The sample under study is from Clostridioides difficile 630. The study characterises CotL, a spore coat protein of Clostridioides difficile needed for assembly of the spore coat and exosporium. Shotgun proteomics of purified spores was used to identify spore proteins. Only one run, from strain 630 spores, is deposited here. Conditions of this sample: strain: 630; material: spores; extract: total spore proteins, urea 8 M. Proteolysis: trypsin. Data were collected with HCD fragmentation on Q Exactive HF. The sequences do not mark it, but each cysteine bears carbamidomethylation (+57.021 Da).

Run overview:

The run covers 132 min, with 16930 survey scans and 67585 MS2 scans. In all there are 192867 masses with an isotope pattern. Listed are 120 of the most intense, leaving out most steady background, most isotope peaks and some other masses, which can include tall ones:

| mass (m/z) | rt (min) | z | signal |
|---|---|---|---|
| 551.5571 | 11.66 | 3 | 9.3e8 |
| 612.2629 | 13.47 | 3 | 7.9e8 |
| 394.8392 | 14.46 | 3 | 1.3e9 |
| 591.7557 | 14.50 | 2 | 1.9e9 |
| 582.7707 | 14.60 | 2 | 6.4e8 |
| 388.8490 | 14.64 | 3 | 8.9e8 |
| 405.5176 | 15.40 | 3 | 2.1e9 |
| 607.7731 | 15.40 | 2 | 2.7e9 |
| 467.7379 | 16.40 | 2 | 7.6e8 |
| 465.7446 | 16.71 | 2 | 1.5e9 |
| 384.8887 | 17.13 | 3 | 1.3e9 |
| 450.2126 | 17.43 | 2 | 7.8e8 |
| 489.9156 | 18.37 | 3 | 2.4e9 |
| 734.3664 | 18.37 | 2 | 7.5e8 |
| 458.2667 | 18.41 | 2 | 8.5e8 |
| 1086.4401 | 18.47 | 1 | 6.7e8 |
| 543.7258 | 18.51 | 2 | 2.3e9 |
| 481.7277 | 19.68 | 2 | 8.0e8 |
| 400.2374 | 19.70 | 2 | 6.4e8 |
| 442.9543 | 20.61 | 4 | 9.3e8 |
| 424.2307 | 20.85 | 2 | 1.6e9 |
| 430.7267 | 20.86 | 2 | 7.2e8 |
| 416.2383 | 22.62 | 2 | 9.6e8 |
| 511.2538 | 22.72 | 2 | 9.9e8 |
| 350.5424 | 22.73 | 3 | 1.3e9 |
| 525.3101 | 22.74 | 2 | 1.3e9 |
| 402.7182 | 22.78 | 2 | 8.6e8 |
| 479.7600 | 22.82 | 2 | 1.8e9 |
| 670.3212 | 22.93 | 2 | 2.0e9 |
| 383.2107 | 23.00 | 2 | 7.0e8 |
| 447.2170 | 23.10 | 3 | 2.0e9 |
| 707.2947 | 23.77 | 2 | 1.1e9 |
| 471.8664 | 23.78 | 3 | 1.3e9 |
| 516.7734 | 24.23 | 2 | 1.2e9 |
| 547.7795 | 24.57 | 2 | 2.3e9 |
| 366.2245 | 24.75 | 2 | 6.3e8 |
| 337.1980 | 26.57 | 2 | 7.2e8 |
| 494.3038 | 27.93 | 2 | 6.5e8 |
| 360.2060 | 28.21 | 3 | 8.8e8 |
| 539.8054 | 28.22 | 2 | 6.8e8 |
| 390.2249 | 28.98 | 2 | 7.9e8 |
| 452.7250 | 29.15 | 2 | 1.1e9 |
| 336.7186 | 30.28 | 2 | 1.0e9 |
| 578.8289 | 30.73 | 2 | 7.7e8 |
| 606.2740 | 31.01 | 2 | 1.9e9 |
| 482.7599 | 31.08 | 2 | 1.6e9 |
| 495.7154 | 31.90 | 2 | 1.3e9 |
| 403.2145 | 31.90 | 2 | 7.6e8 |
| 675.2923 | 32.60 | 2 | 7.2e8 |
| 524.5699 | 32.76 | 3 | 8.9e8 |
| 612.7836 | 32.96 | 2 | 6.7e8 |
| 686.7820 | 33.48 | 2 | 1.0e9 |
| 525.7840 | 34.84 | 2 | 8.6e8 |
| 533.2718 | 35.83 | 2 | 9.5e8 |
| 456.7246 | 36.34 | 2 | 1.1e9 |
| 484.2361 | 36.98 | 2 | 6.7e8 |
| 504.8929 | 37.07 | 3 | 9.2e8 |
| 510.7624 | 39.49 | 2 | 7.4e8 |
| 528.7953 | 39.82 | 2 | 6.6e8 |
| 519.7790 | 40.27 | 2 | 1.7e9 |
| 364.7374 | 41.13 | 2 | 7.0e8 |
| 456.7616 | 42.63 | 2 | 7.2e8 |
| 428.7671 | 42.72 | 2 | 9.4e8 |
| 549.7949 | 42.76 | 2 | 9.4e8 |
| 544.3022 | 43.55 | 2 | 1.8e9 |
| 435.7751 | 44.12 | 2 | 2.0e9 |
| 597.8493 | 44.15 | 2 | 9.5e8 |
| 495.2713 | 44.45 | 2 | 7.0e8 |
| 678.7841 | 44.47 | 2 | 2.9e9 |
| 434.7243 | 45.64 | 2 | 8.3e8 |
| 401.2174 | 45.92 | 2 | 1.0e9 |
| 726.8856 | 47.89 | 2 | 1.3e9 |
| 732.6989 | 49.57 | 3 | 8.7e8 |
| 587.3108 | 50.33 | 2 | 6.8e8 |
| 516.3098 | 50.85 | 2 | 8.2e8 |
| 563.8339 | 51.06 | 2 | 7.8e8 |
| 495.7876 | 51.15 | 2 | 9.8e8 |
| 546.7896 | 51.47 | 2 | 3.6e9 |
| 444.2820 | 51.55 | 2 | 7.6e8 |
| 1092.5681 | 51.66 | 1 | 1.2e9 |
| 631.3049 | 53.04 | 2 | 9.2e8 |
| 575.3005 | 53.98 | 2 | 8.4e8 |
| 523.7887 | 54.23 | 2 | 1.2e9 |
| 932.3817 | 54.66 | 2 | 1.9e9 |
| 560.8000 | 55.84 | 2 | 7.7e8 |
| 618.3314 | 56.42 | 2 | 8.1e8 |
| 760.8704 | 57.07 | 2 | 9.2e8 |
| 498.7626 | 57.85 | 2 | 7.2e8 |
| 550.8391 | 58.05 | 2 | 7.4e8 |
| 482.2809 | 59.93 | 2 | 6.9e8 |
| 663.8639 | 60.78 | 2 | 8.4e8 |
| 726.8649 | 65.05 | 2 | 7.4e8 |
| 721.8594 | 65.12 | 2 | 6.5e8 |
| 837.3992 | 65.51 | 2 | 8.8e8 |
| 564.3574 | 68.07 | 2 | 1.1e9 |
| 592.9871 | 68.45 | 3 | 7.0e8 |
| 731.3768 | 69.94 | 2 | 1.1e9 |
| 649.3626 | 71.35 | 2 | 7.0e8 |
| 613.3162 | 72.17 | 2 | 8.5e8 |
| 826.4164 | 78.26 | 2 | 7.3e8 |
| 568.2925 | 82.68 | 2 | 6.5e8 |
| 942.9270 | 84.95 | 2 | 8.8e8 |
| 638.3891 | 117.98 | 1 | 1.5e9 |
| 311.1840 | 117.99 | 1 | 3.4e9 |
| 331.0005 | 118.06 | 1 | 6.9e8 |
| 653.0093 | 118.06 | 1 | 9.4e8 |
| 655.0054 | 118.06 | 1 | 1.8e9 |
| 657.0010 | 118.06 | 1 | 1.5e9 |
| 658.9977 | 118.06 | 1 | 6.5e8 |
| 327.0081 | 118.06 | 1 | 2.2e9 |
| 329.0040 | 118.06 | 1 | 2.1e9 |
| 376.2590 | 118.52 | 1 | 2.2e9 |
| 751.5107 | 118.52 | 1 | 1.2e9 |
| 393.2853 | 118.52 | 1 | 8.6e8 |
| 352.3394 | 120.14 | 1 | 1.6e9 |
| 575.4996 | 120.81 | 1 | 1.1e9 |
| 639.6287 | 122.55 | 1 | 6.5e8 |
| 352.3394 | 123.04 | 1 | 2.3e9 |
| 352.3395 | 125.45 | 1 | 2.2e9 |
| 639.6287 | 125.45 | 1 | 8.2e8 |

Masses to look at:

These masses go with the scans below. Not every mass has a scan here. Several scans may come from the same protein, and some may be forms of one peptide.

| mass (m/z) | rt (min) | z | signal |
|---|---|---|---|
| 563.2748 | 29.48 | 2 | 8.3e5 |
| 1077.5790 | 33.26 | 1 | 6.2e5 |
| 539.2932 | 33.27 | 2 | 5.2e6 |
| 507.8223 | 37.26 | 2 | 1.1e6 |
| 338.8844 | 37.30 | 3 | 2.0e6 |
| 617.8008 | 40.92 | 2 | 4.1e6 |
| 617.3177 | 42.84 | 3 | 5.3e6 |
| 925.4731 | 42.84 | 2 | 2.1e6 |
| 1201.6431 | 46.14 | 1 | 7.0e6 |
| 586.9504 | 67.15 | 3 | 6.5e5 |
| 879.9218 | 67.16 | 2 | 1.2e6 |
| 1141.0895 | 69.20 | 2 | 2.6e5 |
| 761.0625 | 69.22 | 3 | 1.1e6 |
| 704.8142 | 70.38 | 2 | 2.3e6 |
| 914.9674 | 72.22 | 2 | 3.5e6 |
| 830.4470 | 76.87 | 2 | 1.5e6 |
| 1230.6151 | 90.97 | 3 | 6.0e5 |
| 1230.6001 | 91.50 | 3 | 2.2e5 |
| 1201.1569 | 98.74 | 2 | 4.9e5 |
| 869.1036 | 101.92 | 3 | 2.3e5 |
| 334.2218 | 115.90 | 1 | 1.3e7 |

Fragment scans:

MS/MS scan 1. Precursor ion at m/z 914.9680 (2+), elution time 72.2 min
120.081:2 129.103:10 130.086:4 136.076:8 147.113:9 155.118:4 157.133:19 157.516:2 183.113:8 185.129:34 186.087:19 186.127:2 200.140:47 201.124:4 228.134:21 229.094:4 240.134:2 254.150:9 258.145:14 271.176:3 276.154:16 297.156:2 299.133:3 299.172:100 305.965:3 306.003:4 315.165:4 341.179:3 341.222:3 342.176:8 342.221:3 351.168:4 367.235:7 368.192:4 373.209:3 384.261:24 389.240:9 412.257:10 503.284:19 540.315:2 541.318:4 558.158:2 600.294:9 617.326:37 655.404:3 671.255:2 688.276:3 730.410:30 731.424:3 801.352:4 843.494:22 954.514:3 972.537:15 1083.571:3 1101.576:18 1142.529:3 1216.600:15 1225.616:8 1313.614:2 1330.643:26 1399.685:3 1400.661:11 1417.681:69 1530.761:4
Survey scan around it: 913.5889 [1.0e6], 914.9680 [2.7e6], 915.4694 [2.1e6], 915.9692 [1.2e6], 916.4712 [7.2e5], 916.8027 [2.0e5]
Plausible peptides: {"IANISNDEELLNNIEK": 0.50, "IANISNDEEILNNIEK": 0.50}
Assignments under the best match:
y1-H2O: 129.103
y1-NH3: 130.086
y1: 147.113
a2: 157.133
internal IS-H2O: 183.113
b2: 185.129
internal AN: 186.087
internal NI-CO: 200.140
internal IS: 201.124
internal NI: 228.134
internal NN: 229.094
y2-H2O: 258.145
a3: 271.176
y2: 276.154
internal NIS-H2O: 297.156
b3: 299.172
internal NIS: 315.165
internal LNN: 342.176
a4: 384.261
y3: 389.240
b4: 412.257
y4: 503.284
y5-NH3: 600.294
y5: 617.326
y6: 730.410
y7: 843.494
y8: 972.537
y9-H2O: 1083.571
y9: 1101.576
y10: 1216.600
y11-NH3: 1313.614
y11: 1330.643
y12-NH3: 1400.661
y12: 1417.681
y13: 1530.761

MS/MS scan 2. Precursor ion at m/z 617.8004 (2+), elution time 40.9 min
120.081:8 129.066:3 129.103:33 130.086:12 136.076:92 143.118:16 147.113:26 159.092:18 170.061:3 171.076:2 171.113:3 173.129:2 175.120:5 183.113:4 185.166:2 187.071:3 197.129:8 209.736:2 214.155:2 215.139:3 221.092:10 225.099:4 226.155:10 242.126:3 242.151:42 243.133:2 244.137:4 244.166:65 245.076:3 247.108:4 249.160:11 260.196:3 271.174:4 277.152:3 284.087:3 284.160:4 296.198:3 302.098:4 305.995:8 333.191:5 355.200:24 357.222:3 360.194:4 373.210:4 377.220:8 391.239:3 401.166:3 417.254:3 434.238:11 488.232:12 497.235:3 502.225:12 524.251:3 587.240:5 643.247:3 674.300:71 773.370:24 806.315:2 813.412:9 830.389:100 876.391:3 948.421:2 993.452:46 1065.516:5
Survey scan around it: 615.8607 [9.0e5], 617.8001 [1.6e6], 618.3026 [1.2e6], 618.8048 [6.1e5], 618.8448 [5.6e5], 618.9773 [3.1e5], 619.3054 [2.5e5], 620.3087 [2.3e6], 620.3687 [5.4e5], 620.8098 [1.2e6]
Plausible peptides: {"AGLYGVGEDEPK": 0.99}
Assignments:
b2: 129.066
y1-H2O: 129.103
y1-NH3: 130.086
imm(Y): 136.076
internal GL-CO: 143.118
y1: 147.113
internal GL: 171.113
internal GE: 187.071
a3: 214.155
internal YG: 221.092
y2-H2O: 226.155
b3: 242.151
y2: 244.166
internal ED: 245.076
internal GED-H2O: 284.087
internal GED: 302.098
y3-H2O: 355.200
y3: 373.210
internal VGED: 401.166
y4: 488.232
y9^2+: 497.235
y6: 674.300
y7: 773.370
y8: 830.389
y9: 993.452

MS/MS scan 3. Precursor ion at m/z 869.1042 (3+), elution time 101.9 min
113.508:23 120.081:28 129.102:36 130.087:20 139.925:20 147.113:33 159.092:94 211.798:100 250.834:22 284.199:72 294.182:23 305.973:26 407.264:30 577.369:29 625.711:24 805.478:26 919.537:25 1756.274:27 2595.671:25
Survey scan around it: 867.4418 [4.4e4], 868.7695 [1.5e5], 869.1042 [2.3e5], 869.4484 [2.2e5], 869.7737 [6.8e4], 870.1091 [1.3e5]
Plausible peptides: {"IGLIPCAEGGSSLDEWNIDGILFK isolated at M+1": 0.90}
Assignments:
imm(F): 120.081
y1-H2O: 129.102
y1-NH3: 130.087
y1: 147.113
imm(W): 159.092
b3: 284.199
y2: 294.182
y3: 407.264
y5: 577.369
y7: 805.478
y8: 919.537

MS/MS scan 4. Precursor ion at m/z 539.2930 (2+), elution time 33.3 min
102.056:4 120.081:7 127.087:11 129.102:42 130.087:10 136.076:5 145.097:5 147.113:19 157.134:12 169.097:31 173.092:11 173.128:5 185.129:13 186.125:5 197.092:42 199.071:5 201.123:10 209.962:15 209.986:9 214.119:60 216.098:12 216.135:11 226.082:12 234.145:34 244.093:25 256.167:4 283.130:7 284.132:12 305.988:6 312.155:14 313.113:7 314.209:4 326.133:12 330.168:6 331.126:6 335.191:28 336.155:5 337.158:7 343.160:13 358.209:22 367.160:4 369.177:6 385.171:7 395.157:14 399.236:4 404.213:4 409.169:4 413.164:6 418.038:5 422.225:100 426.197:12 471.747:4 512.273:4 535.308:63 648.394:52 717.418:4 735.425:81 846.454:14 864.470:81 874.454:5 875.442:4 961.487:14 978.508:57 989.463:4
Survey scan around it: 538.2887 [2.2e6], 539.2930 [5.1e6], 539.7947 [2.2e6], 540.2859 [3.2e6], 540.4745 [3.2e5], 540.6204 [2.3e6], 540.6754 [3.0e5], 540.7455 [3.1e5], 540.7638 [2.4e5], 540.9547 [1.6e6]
Plausible peptides: {"VNESLISTSK": 0.99}
Assignments:
imm(E): 102.056
y1-H2O: 129.102
y1-NH3: 130.087
y1: 147.113
internal SL-CO: 173.128
a2: 186.125
b2-NH3: 197.092
internal SL: 201.123
b2: 214.119
internal NE-CO: 216.098
y2-H2O: 216.135
internal NE-H2O: 226.082
y2: 234.145
internal NE: 244.093
internal ESL-H2O: 312.155
internal NES-H2O: 313.113
internal SLI: 314.209
b3-NH3: 326.133
internal ESL: 330.168
internal NES: 331.126
y3: 335.191
b3: 343.160
y4-H2O: 404.213
b4-NH3: 413.164
y4: 422.225
y5: 535.308
y6: 648.394
y7-H2O: 717.418
y7: 735.425
y8-H2O: 846.454
y8: 864.470
y9-NH3: 961.487
y9: 978.508

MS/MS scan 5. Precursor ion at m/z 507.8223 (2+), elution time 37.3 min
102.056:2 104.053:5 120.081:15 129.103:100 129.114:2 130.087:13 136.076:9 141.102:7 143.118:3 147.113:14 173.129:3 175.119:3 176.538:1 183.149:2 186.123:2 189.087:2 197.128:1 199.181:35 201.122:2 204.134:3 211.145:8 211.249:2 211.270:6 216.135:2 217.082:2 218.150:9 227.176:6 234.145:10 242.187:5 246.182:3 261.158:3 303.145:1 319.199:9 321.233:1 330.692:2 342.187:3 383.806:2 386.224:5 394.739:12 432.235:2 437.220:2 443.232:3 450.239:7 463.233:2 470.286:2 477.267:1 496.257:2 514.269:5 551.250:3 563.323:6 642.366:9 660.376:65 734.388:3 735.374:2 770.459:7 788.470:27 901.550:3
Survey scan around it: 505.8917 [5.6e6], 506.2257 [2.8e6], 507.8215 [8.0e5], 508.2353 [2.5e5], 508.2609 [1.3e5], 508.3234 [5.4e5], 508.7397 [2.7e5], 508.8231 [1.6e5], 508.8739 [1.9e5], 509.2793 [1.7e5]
Plausible peptides: {"LIKPLMTAK": 0.99}
Assignments:
imm(M): 104.053
y1-H2O: 129.103
y1-NH3: 130.087
y1: 147.113
internal PL-CO: 183.149
a2: 199.181
y2-NH3: 201.122
internal PL: 211.145
y2: 218.150
b2: 227.176
internal IK: 242.187
y3: 319.199
y6^2+: 330.692
internal PLM: 342.187
y7-NH3^2+: 386.224
y7^2+: 394.739
internal PLMT: 443.232
y4: 450.239
internal PLMTA: 514.269
y5: 563.323
y6-H2O: 642.366
y6: 660.376
y7-H2O: 770.459
y7: 788.470
y8: 901.550

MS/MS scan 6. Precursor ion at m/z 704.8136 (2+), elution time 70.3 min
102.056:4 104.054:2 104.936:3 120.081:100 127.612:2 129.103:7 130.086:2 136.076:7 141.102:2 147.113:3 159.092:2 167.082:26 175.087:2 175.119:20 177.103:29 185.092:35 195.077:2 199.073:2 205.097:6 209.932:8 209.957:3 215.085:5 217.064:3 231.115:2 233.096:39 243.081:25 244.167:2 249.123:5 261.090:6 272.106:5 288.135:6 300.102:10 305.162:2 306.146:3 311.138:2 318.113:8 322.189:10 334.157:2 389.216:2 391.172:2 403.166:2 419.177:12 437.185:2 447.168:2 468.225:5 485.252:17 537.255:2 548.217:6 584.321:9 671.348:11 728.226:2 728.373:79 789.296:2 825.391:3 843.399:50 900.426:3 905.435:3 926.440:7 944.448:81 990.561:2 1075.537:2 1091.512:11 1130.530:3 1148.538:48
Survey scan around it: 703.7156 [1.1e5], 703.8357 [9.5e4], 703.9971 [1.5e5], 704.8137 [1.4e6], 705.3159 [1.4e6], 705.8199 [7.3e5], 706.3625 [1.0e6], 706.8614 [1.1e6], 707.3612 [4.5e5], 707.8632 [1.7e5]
Plausible peptides: {"EMGFTDGSVYFR": 0.99}
Assignments:
a1: 102.056
imm(M): 104.054
imm(F): 120.081
imm(Y): 136.076
y1: 175.119
internal GF-CO: 177.103
internal GF: 205.097
internal FT-H2O: 231.115
a2: 233.096
b2-H2O: 243.081
internal FT: 249.123
b2: 261.090
internal GFT-H2O: 288.135
b3-H2O: 300.102
y2-NH3: 305.162
internal GFT: 306.146
internal YF: 311.138
b3: 318.113
y2: 322.189
internal MGFT: 437.185
b4-H2O: 447.168
y3-NH3: 468.225
y3: 485.252
y9-H2O^2+: 537.255
b5-H2O: 548.217
y4: 584.321
y5: 671.348
y6: 728.373
y7-H2O: 825.391
y7: 843.399
y8-H2O: 926.440
y8: 944.448
y9: 1091.512
y10-H2O: 1130.530
y10: 1148.538

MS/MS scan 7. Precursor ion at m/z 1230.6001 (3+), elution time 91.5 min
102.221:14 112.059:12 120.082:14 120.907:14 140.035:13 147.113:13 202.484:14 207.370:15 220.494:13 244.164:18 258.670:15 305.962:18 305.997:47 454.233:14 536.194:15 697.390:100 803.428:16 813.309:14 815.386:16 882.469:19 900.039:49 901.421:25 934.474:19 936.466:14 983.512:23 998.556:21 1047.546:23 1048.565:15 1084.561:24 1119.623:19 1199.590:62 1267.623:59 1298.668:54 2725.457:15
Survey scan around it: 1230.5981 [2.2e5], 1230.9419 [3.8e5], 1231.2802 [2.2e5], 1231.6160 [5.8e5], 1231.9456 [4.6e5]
Plausible peptides: {"KAN(+0.98)GEATDILYNSNTETDLNLLVDTTGQPLNEPK": 0.85}
Assignments:
y1: 147.113
y2: 244.164
y6: 697.390
y8: 882.469
b9: 901.421
y9: 983.512
y10: 1084.561
y11: 1199.590
y12: 1298.668

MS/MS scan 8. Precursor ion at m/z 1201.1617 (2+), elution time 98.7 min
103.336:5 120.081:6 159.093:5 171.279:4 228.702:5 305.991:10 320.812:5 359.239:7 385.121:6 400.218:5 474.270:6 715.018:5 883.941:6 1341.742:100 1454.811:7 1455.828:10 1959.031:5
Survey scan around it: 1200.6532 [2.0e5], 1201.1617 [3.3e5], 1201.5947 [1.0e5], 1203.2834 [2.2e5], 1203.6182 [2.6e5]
Plausible peptides: {"ALNTSTGSTLIPSELSAGIIDLAR isolated at M+1": 0.60}
Assignments:
y3: 359.239
b4: 400.218
y4: 474.270
y13: 1341.742
y14: 1454.811

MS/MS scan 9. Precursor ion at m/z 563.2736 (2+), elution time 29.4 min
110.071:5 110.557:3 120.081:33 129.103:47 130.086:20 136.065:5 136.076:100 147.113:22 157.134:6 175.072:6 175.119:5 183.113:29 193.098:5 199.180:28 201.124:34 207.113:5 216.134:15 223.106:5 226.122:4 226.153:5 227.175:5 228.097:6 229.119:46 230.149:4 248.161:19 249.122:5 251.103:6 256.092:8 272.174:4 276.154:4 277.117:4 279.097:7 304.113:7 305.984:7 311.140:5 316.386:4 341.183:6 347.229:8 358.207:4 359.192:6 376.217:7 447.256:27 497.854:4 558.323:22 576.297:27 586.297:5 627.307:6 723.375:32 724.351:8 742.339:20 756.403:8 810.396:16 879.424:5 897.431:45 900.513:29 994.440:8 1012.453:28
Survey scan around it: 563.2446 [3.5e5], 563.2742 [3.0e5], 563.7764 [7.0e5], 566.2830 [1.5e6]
Plausible peptides: {"LDSSFEAQTK": 0.99}
Assignments:
imm(F): 120.081
y1-H2O: 129.103
y1-NH3: 130.086
y1: 147.113
internal SS: 175.072
a2: 201.124
b2: 229.119
y2-H2O: 230.149
y2: 248.161
internal FE-CO: 249.122
internal FE: 277.117
y3-H2O: 358.207
y3-NH3: 359.192
y3: 376.217
y4: 447.256
y5: 576.297
y6: 723.375
y7: 810.396
y8-H2O: 879.424
y8: 897.431
y9-H2O: 994.440
y9: 1012.453

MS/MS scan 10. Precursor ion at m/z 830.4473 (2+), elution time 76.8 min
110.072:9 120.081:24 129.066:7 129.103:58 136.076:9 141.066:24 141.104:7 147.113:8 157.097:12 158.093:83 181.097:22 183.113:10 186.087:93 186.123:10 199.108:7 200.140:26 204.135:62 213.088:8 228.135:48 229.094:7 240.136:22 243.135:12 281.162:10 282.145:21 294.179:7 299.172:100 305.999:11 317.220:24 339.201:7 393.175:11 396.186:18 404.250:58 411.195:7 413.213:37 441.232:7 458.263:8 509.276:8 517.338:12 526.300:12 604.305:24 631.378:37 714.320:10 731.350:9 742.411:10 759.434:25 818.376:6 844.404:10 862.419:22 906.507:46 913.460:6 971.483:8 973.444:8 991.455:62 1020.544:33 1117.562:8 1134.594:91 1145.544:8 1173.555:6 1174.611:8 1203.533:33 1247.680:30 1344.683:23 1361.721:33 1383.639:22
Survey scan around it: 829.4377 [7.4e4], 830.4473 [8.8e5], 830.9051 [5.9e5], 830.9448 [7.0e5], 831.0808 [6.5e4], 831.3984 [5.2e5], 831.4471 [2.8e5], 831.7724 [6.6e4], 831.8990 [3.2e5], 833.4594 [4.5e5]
Plausible peptides: {"NALNINNFQNLSLGK": 0.99}
Assignments:
imm(F): 120.081
y1-H2O: 129.103
y1: 147.113
a2: 158.093
b2: 186.087
y2-H2O: 186.123
internal LN-CO: 200.140
y2: 204.135
internal LN: 228.135
internal NN: 229.094
b3-H2O: 281.162
b3-NH3: 282.145
b3: 299.172
y3: 317.220
b4-NH3: 396.186
y4: 404.250
b4: 413.213
b5-NH3: 509.276
y5: 517.338
b5: 526.300
y6: 631.378
y7-NH3: 742.411
y7: 759.434
y8: 906.507
y9: 1020.544
y10-NH3: 1117.562
y10: 1134.594
y11: 1247.680
y12-NH3: 1344.683
y12: 1361.721

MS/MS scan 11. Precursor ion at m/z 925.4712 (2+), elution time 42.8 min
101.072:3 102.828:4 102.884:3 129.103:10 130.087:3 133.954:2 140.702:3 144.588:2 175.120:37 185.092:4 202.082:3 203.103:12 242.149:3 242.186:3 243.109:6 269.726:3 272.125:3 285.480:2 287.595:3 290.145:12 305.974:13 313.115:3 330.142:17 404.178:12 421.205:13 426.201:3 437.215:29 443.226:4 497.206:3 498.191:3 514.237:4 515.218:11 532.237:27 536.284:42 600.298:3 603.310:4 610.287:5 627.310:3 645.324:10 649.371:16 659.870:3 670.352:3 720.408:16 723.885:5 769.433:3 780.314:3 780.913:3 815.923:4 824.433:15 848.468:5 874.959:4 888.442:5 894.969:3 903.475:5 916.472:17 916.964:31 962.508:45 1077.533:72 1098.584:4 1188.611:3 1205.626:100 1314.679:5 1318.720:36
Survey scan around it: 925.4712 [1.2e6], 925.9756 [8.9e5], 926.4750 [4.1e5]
Plausible peptides: {"TTSNQIKDNQAIVFDR": 0.99}
Assignments:
imm(Q): 101.072
y1: 175.120
b2-H2O: 185.092
internal SN: 202.082
b2: 203.103
internal QI: 242.149
internal IK: 242.186
internal NQ: 243.109
b3-H2O: 272.125
y2: 290.145
internal SNQ: 330.142
b4: 404.178
y3: 437.215
internal SNQI: 443.226
b5-NH3: 515.218
b5: 532.237
y4: 536.284
y10^2+: 603.310
b6-H2O: 627.310
b6: 645.324
y5: 649.371
y11^2+: 659.870
y6: 720.408
y12^2+: 723.885
b14^2+: 780.913
y14-NH3^2+: 815.923
y14^2+: 824.433
y7: 848.468
y15^2+: 874.959
b8: 888.442
prec-H2O^2+: 916.472
prec-NH3^2+: 916.964
y8: 962.508
y9: 1077.533
y10-NH3: 1188.611
y10: 1205.626
b12: 1314.679
y11: 1318.720

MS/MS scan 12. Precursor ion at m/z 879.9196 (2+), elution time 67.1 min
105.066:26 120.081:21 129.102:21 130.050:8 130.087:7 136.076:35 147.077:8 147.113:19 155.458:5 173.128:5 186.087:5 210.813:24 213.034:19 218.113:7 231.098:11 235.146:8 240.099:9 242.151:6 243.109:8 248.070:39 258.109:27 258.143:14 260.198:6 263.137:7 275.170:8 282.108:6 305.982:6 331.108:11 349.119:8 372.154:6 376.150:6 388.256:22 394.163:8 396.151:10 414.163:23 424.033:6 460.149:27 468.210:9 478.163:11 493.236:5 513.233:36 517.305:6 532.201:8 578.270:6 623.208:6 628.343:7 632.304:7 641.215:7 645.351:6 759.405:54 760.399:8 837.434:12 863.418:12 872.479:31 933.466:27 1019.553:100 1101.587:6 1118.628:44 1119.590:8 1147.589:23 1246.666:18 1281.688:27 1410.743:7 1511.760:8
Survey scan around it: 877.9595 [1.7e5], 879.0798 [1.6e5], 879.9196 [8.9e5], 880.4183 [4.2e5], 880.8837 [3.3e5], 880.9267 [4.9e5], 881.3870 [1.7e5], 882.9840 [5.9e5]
Plausible peptides: {"SCTEYVFINQELQK": 0.99}
Assignments:
imm(F): 120.081
y1-H2O: 129.102
y1-NH3: 130.087
imm(Y): 136.076
y1: 147.113
internal TE: 231.098
internal YV-CO: 235.146
internal QE-H2O: 240.099
internal LQ: 242.151
internal NQ: 243.109
b2: 248.070
internal QE: 258.109
y2-NH3: 258.143
internal YV: 263.137
y2: 275.170
b3-H2O: 331.108
b3: 349.119
internal NQE: 372.154
internal TEY-H2O: 376.150
y3: 388.256
internal TEY: 394.163
b4-H2O: 460.149
b4: 478.163
y4: 517.305
b5-H2O: 623.208
b5: 641.215
y5: 645.351
y6: 759.405
y7: 872.479
y8: 1019.553
y9-NH3: 1101.587
y9: 1118.628
y10: 1281.688
y11: 1410.743
y12: 1511.760

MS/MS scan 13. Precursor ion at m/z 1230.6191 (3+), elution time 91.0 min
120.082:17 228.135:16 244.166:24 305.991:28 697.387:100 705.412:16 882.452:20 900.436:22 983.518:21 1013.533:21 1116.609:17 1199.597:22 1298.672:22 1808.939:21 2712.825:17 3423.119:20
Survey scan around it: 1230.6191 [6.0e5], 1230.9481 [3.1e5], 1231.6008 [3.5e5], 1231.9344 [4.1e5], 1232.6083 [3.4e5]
Plausible peptides: {"KANGEATDILYNSNTETDLNLLVDTTGQPLNEPK isolated at M+1": 0.50}
Assignments:
internal LN: 228.135
y2: 244.166
y6: 697.387
y8: 882.452
b9: 900.436
y9: 983.518
b10: 1013.533
y11: 1199.597
y12: 1298.672

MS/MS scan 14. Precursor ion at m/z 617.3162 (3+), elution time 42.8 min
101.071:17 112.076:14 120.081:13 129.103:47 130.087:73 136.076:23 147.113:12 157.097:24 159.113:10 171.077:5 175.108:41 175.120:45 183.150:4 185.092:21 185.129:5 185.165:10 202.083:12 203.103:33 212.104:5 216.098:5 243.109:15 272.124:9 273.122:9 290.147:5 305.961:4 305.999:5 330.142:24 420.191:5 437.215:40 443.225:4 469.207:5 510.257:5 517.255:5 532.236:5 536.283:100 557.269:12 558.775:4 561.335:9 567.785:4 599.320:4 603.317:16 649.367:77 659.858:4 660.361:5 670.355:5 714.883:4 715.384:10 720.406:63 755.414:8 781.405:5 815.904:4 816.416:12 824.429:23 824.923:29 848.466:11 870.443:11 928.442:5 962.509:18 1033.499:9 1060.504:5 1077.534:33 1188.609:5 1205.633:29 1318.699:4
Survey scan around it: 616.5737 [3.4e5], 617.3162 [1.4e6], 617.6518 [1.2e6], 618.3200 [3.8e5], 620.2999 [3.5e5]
Same neutral mass as scan 11, in a different charge state and at about the same time. Recurring here: that scan's y6, y7, y8, y9, y10, y10^2+, y11^2+ and y14^2+.
Plausible peptides: {"TTSNQIKDNQAIVFDR": 0.99}
Assignments:
imm(Q): 101.071
imm(F): 120.081
a2: 175.108
y1: 175.120
b2-H2O: 185.092
internal AI: 185.129
internal SN: 202.083
b2: 203.103
internal NQ: 243.109
b3-H2O: 272.124
y2-NH3: 273.122
y2: 290.147
internal SNQ: 330.142
y3-NH3: 420.191
y3: 437.215
internal SNQI: 443.225
b5: 532.236
y4: 536.283
b10-NH3^2+: 557.269
y10^2+: 603.317
y5: 649.367
y11^2+: 659.858
y11^2+ isotope: 660.361
y12-H2O^2+: 714.883
y12-NH3^2+: 715.384
y6: 720.406
b7-H2O: 755.414
y14^2+: 824.429
y14^2+ isotope: 824.923
y7: 848.466
b8-H2O: 870.443
y8: 962.509
y9-NH3: 1060.504
y9: 1077.534
y10-NH3: 1188.609
y10: 1205.633

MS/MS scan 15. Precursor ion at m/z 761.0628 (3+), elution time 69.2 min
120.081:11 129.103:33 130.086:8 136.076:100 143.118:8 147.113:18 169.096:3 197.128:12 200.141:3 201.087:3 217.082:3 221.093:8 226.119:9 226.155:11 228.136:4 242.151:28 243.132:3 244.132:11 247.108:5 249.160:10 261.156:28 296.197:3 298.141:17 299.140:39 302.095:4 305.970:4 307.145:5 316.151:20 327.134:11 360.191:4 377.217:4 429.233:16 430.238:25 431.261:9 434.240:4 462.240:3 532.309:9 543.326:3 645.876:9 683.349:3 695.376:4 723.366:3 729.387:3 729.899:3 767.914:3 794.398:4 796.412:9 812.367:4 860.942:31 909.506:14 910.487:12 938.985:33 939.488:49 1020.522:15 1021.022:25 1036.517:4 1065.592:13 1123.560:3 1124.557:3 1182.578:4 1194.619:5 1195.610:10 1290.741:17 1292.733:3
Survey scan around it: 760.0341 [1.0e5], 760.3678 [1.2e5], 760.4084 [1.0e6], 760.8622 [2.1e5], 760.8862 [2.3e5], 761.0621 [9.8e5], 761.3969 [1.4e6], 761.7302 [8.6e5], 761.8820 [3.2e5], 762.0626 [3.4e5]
Against scan 2, this peptide measures about 1046.58 Da heavier. The peaks in common include scan 2's b3 and y1. Moved by the same mass, divided by the ion's charge: scan 2's y2 to 1290.741 (y12 here), y9^2+ to 1020.522 (y19^2+ here).
Plausible peptides: {"AGLYGVGEDEPKGVLTYTGINK": 0.99}
Assignments:
y1-H2O: 129.103
y1-NH3: 130.086
imm(Y): 136.076
y1: 147.113
internal IN-CO: 200.141
internal YG: 221.093
internal PK: 226.155
internal IN: 228.136
b3: 242.151
y2-NH3: 244.132
y2: 261.156
y4: 431.261
a5: 434.240
b5: 462.240
y5: 532.309
y12^2+: 645.876
y6: 695.376
y14^2+: 767.914
y7: 796.412
y16^2+: 860.942
y8: 909.506
y17^2+: 910.487
y18^2+: 938.985
y18^2+ isotope: 939.488
y19^2+: 1020.522
y19^2+ isotope: 1021.022
y10: 1065.592
y12: 1290.741

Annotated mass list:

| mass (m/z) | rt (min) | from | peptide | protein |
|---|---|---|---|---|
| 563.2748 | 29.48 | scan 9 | LDSSFEAQTK | Phage capsid family (Q17ZS7) |
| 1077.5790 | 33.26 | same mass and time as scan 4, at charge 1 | VNESLISTSK | Phage capsid family (Q17ZS7) |
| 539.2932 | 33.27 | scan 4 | VNESLISTSK | Phage capsid family (Q17ZS7) |
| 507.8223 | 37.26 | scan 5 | LIKPLMTAK | mtlD |
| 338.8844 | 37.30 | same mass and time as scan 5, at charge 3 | LIKPLMTAK | mtlD |
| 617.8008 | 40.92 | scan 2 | AGLYGVGEDEPK | Phage capsid family (Q17ZS7) |
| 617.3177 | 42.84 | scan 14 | TTSNQIKDNQAIVFDR | Phage capsid family (Q17ZS7) |
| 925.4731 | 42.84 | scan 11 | TTSNQIKDNQAIVFDR | Phage capsid family (Q17ZS7) |
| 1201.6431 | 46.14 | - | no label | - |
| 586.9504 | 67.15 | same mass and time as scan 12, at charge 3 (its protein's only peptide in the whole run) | SCTEYVFINQELQK | Acetylesterase (Q187J6) (rests on one peptide) |
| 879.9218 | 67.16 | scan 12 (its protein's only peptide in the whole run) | SCTEYVFINQELQK | Acetylesterase (Q187J6) (rests on one peptide) |
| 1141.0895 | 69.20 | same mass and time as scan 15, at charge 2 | AGLYGVGEDEPKGVLTYTGINK | Phage capsid family (Q17ZS7) |
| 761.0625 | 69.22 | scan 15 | AGLYGVGEDEPKGVLTYTGINK | Phage capsid family (Q17ZS7) |
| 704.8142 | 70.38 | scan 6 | EMGFTDGSVYFR | Phage capsid family (Q17ZS7) |
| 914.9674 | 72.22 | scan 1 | IANISNDEELLNNIEK (I or L uncertain) | mtlD |
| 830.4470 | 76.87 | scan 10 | NALNINNFQNLSLGK | Phage capsid family (Q17ZS7) |
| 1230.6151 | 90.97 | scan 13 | KANGEATDILYNSNTETDLNLLVDTTGQPLNEPK isolated at M+1 (uncertain) | Phage capsid family (Q17ZS7), if the peptide is right |
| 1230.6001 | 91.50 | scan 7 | KAN(+0.98)GEATDILYNSNTETDLNLLVDTTGQPLNEPK | Phage capsid family (Q17ZS7) |
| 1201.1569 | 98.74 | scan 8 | ALNTSTGSTLIPSELSAGIIDLAR isolated at M+1 (uncertain) | Phage capsid family (Q17ZS7), if the peptide is right |
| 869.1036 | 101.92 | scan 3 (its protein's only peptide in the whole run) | IGLIPCAEGGSSLDEWNIDGILFK isolated at M+1 | Acetylesterase (Q187J6) (rests on one peptide) |
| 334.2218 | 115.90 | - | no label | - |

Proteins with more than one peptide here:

- Scans 1 and 5: 2 peptides of Mannitol-1-phosphate 5-dehydrogenase (mtlD, Q185K5). These scans cover residues 306-314 and 360-375 of its 383 residues.
- Scans 2, 4, 6, 7, 9, 10, 11, 14 and 15: 8 peptides of Phage capsid family (CD630_p040, Q17ZS7). These scans cover residues 39-48, 136-150, 286-317, 330-363, 371-386 and 404-415 of its 443 residues. Scans 8 and 13 may belong here too.
- Scans 3 and 12: 2 peptides of Acetylesterase (CD630_18850, Q187J6). These scans cover residues 73-96 and 170-183 of its 282 residues.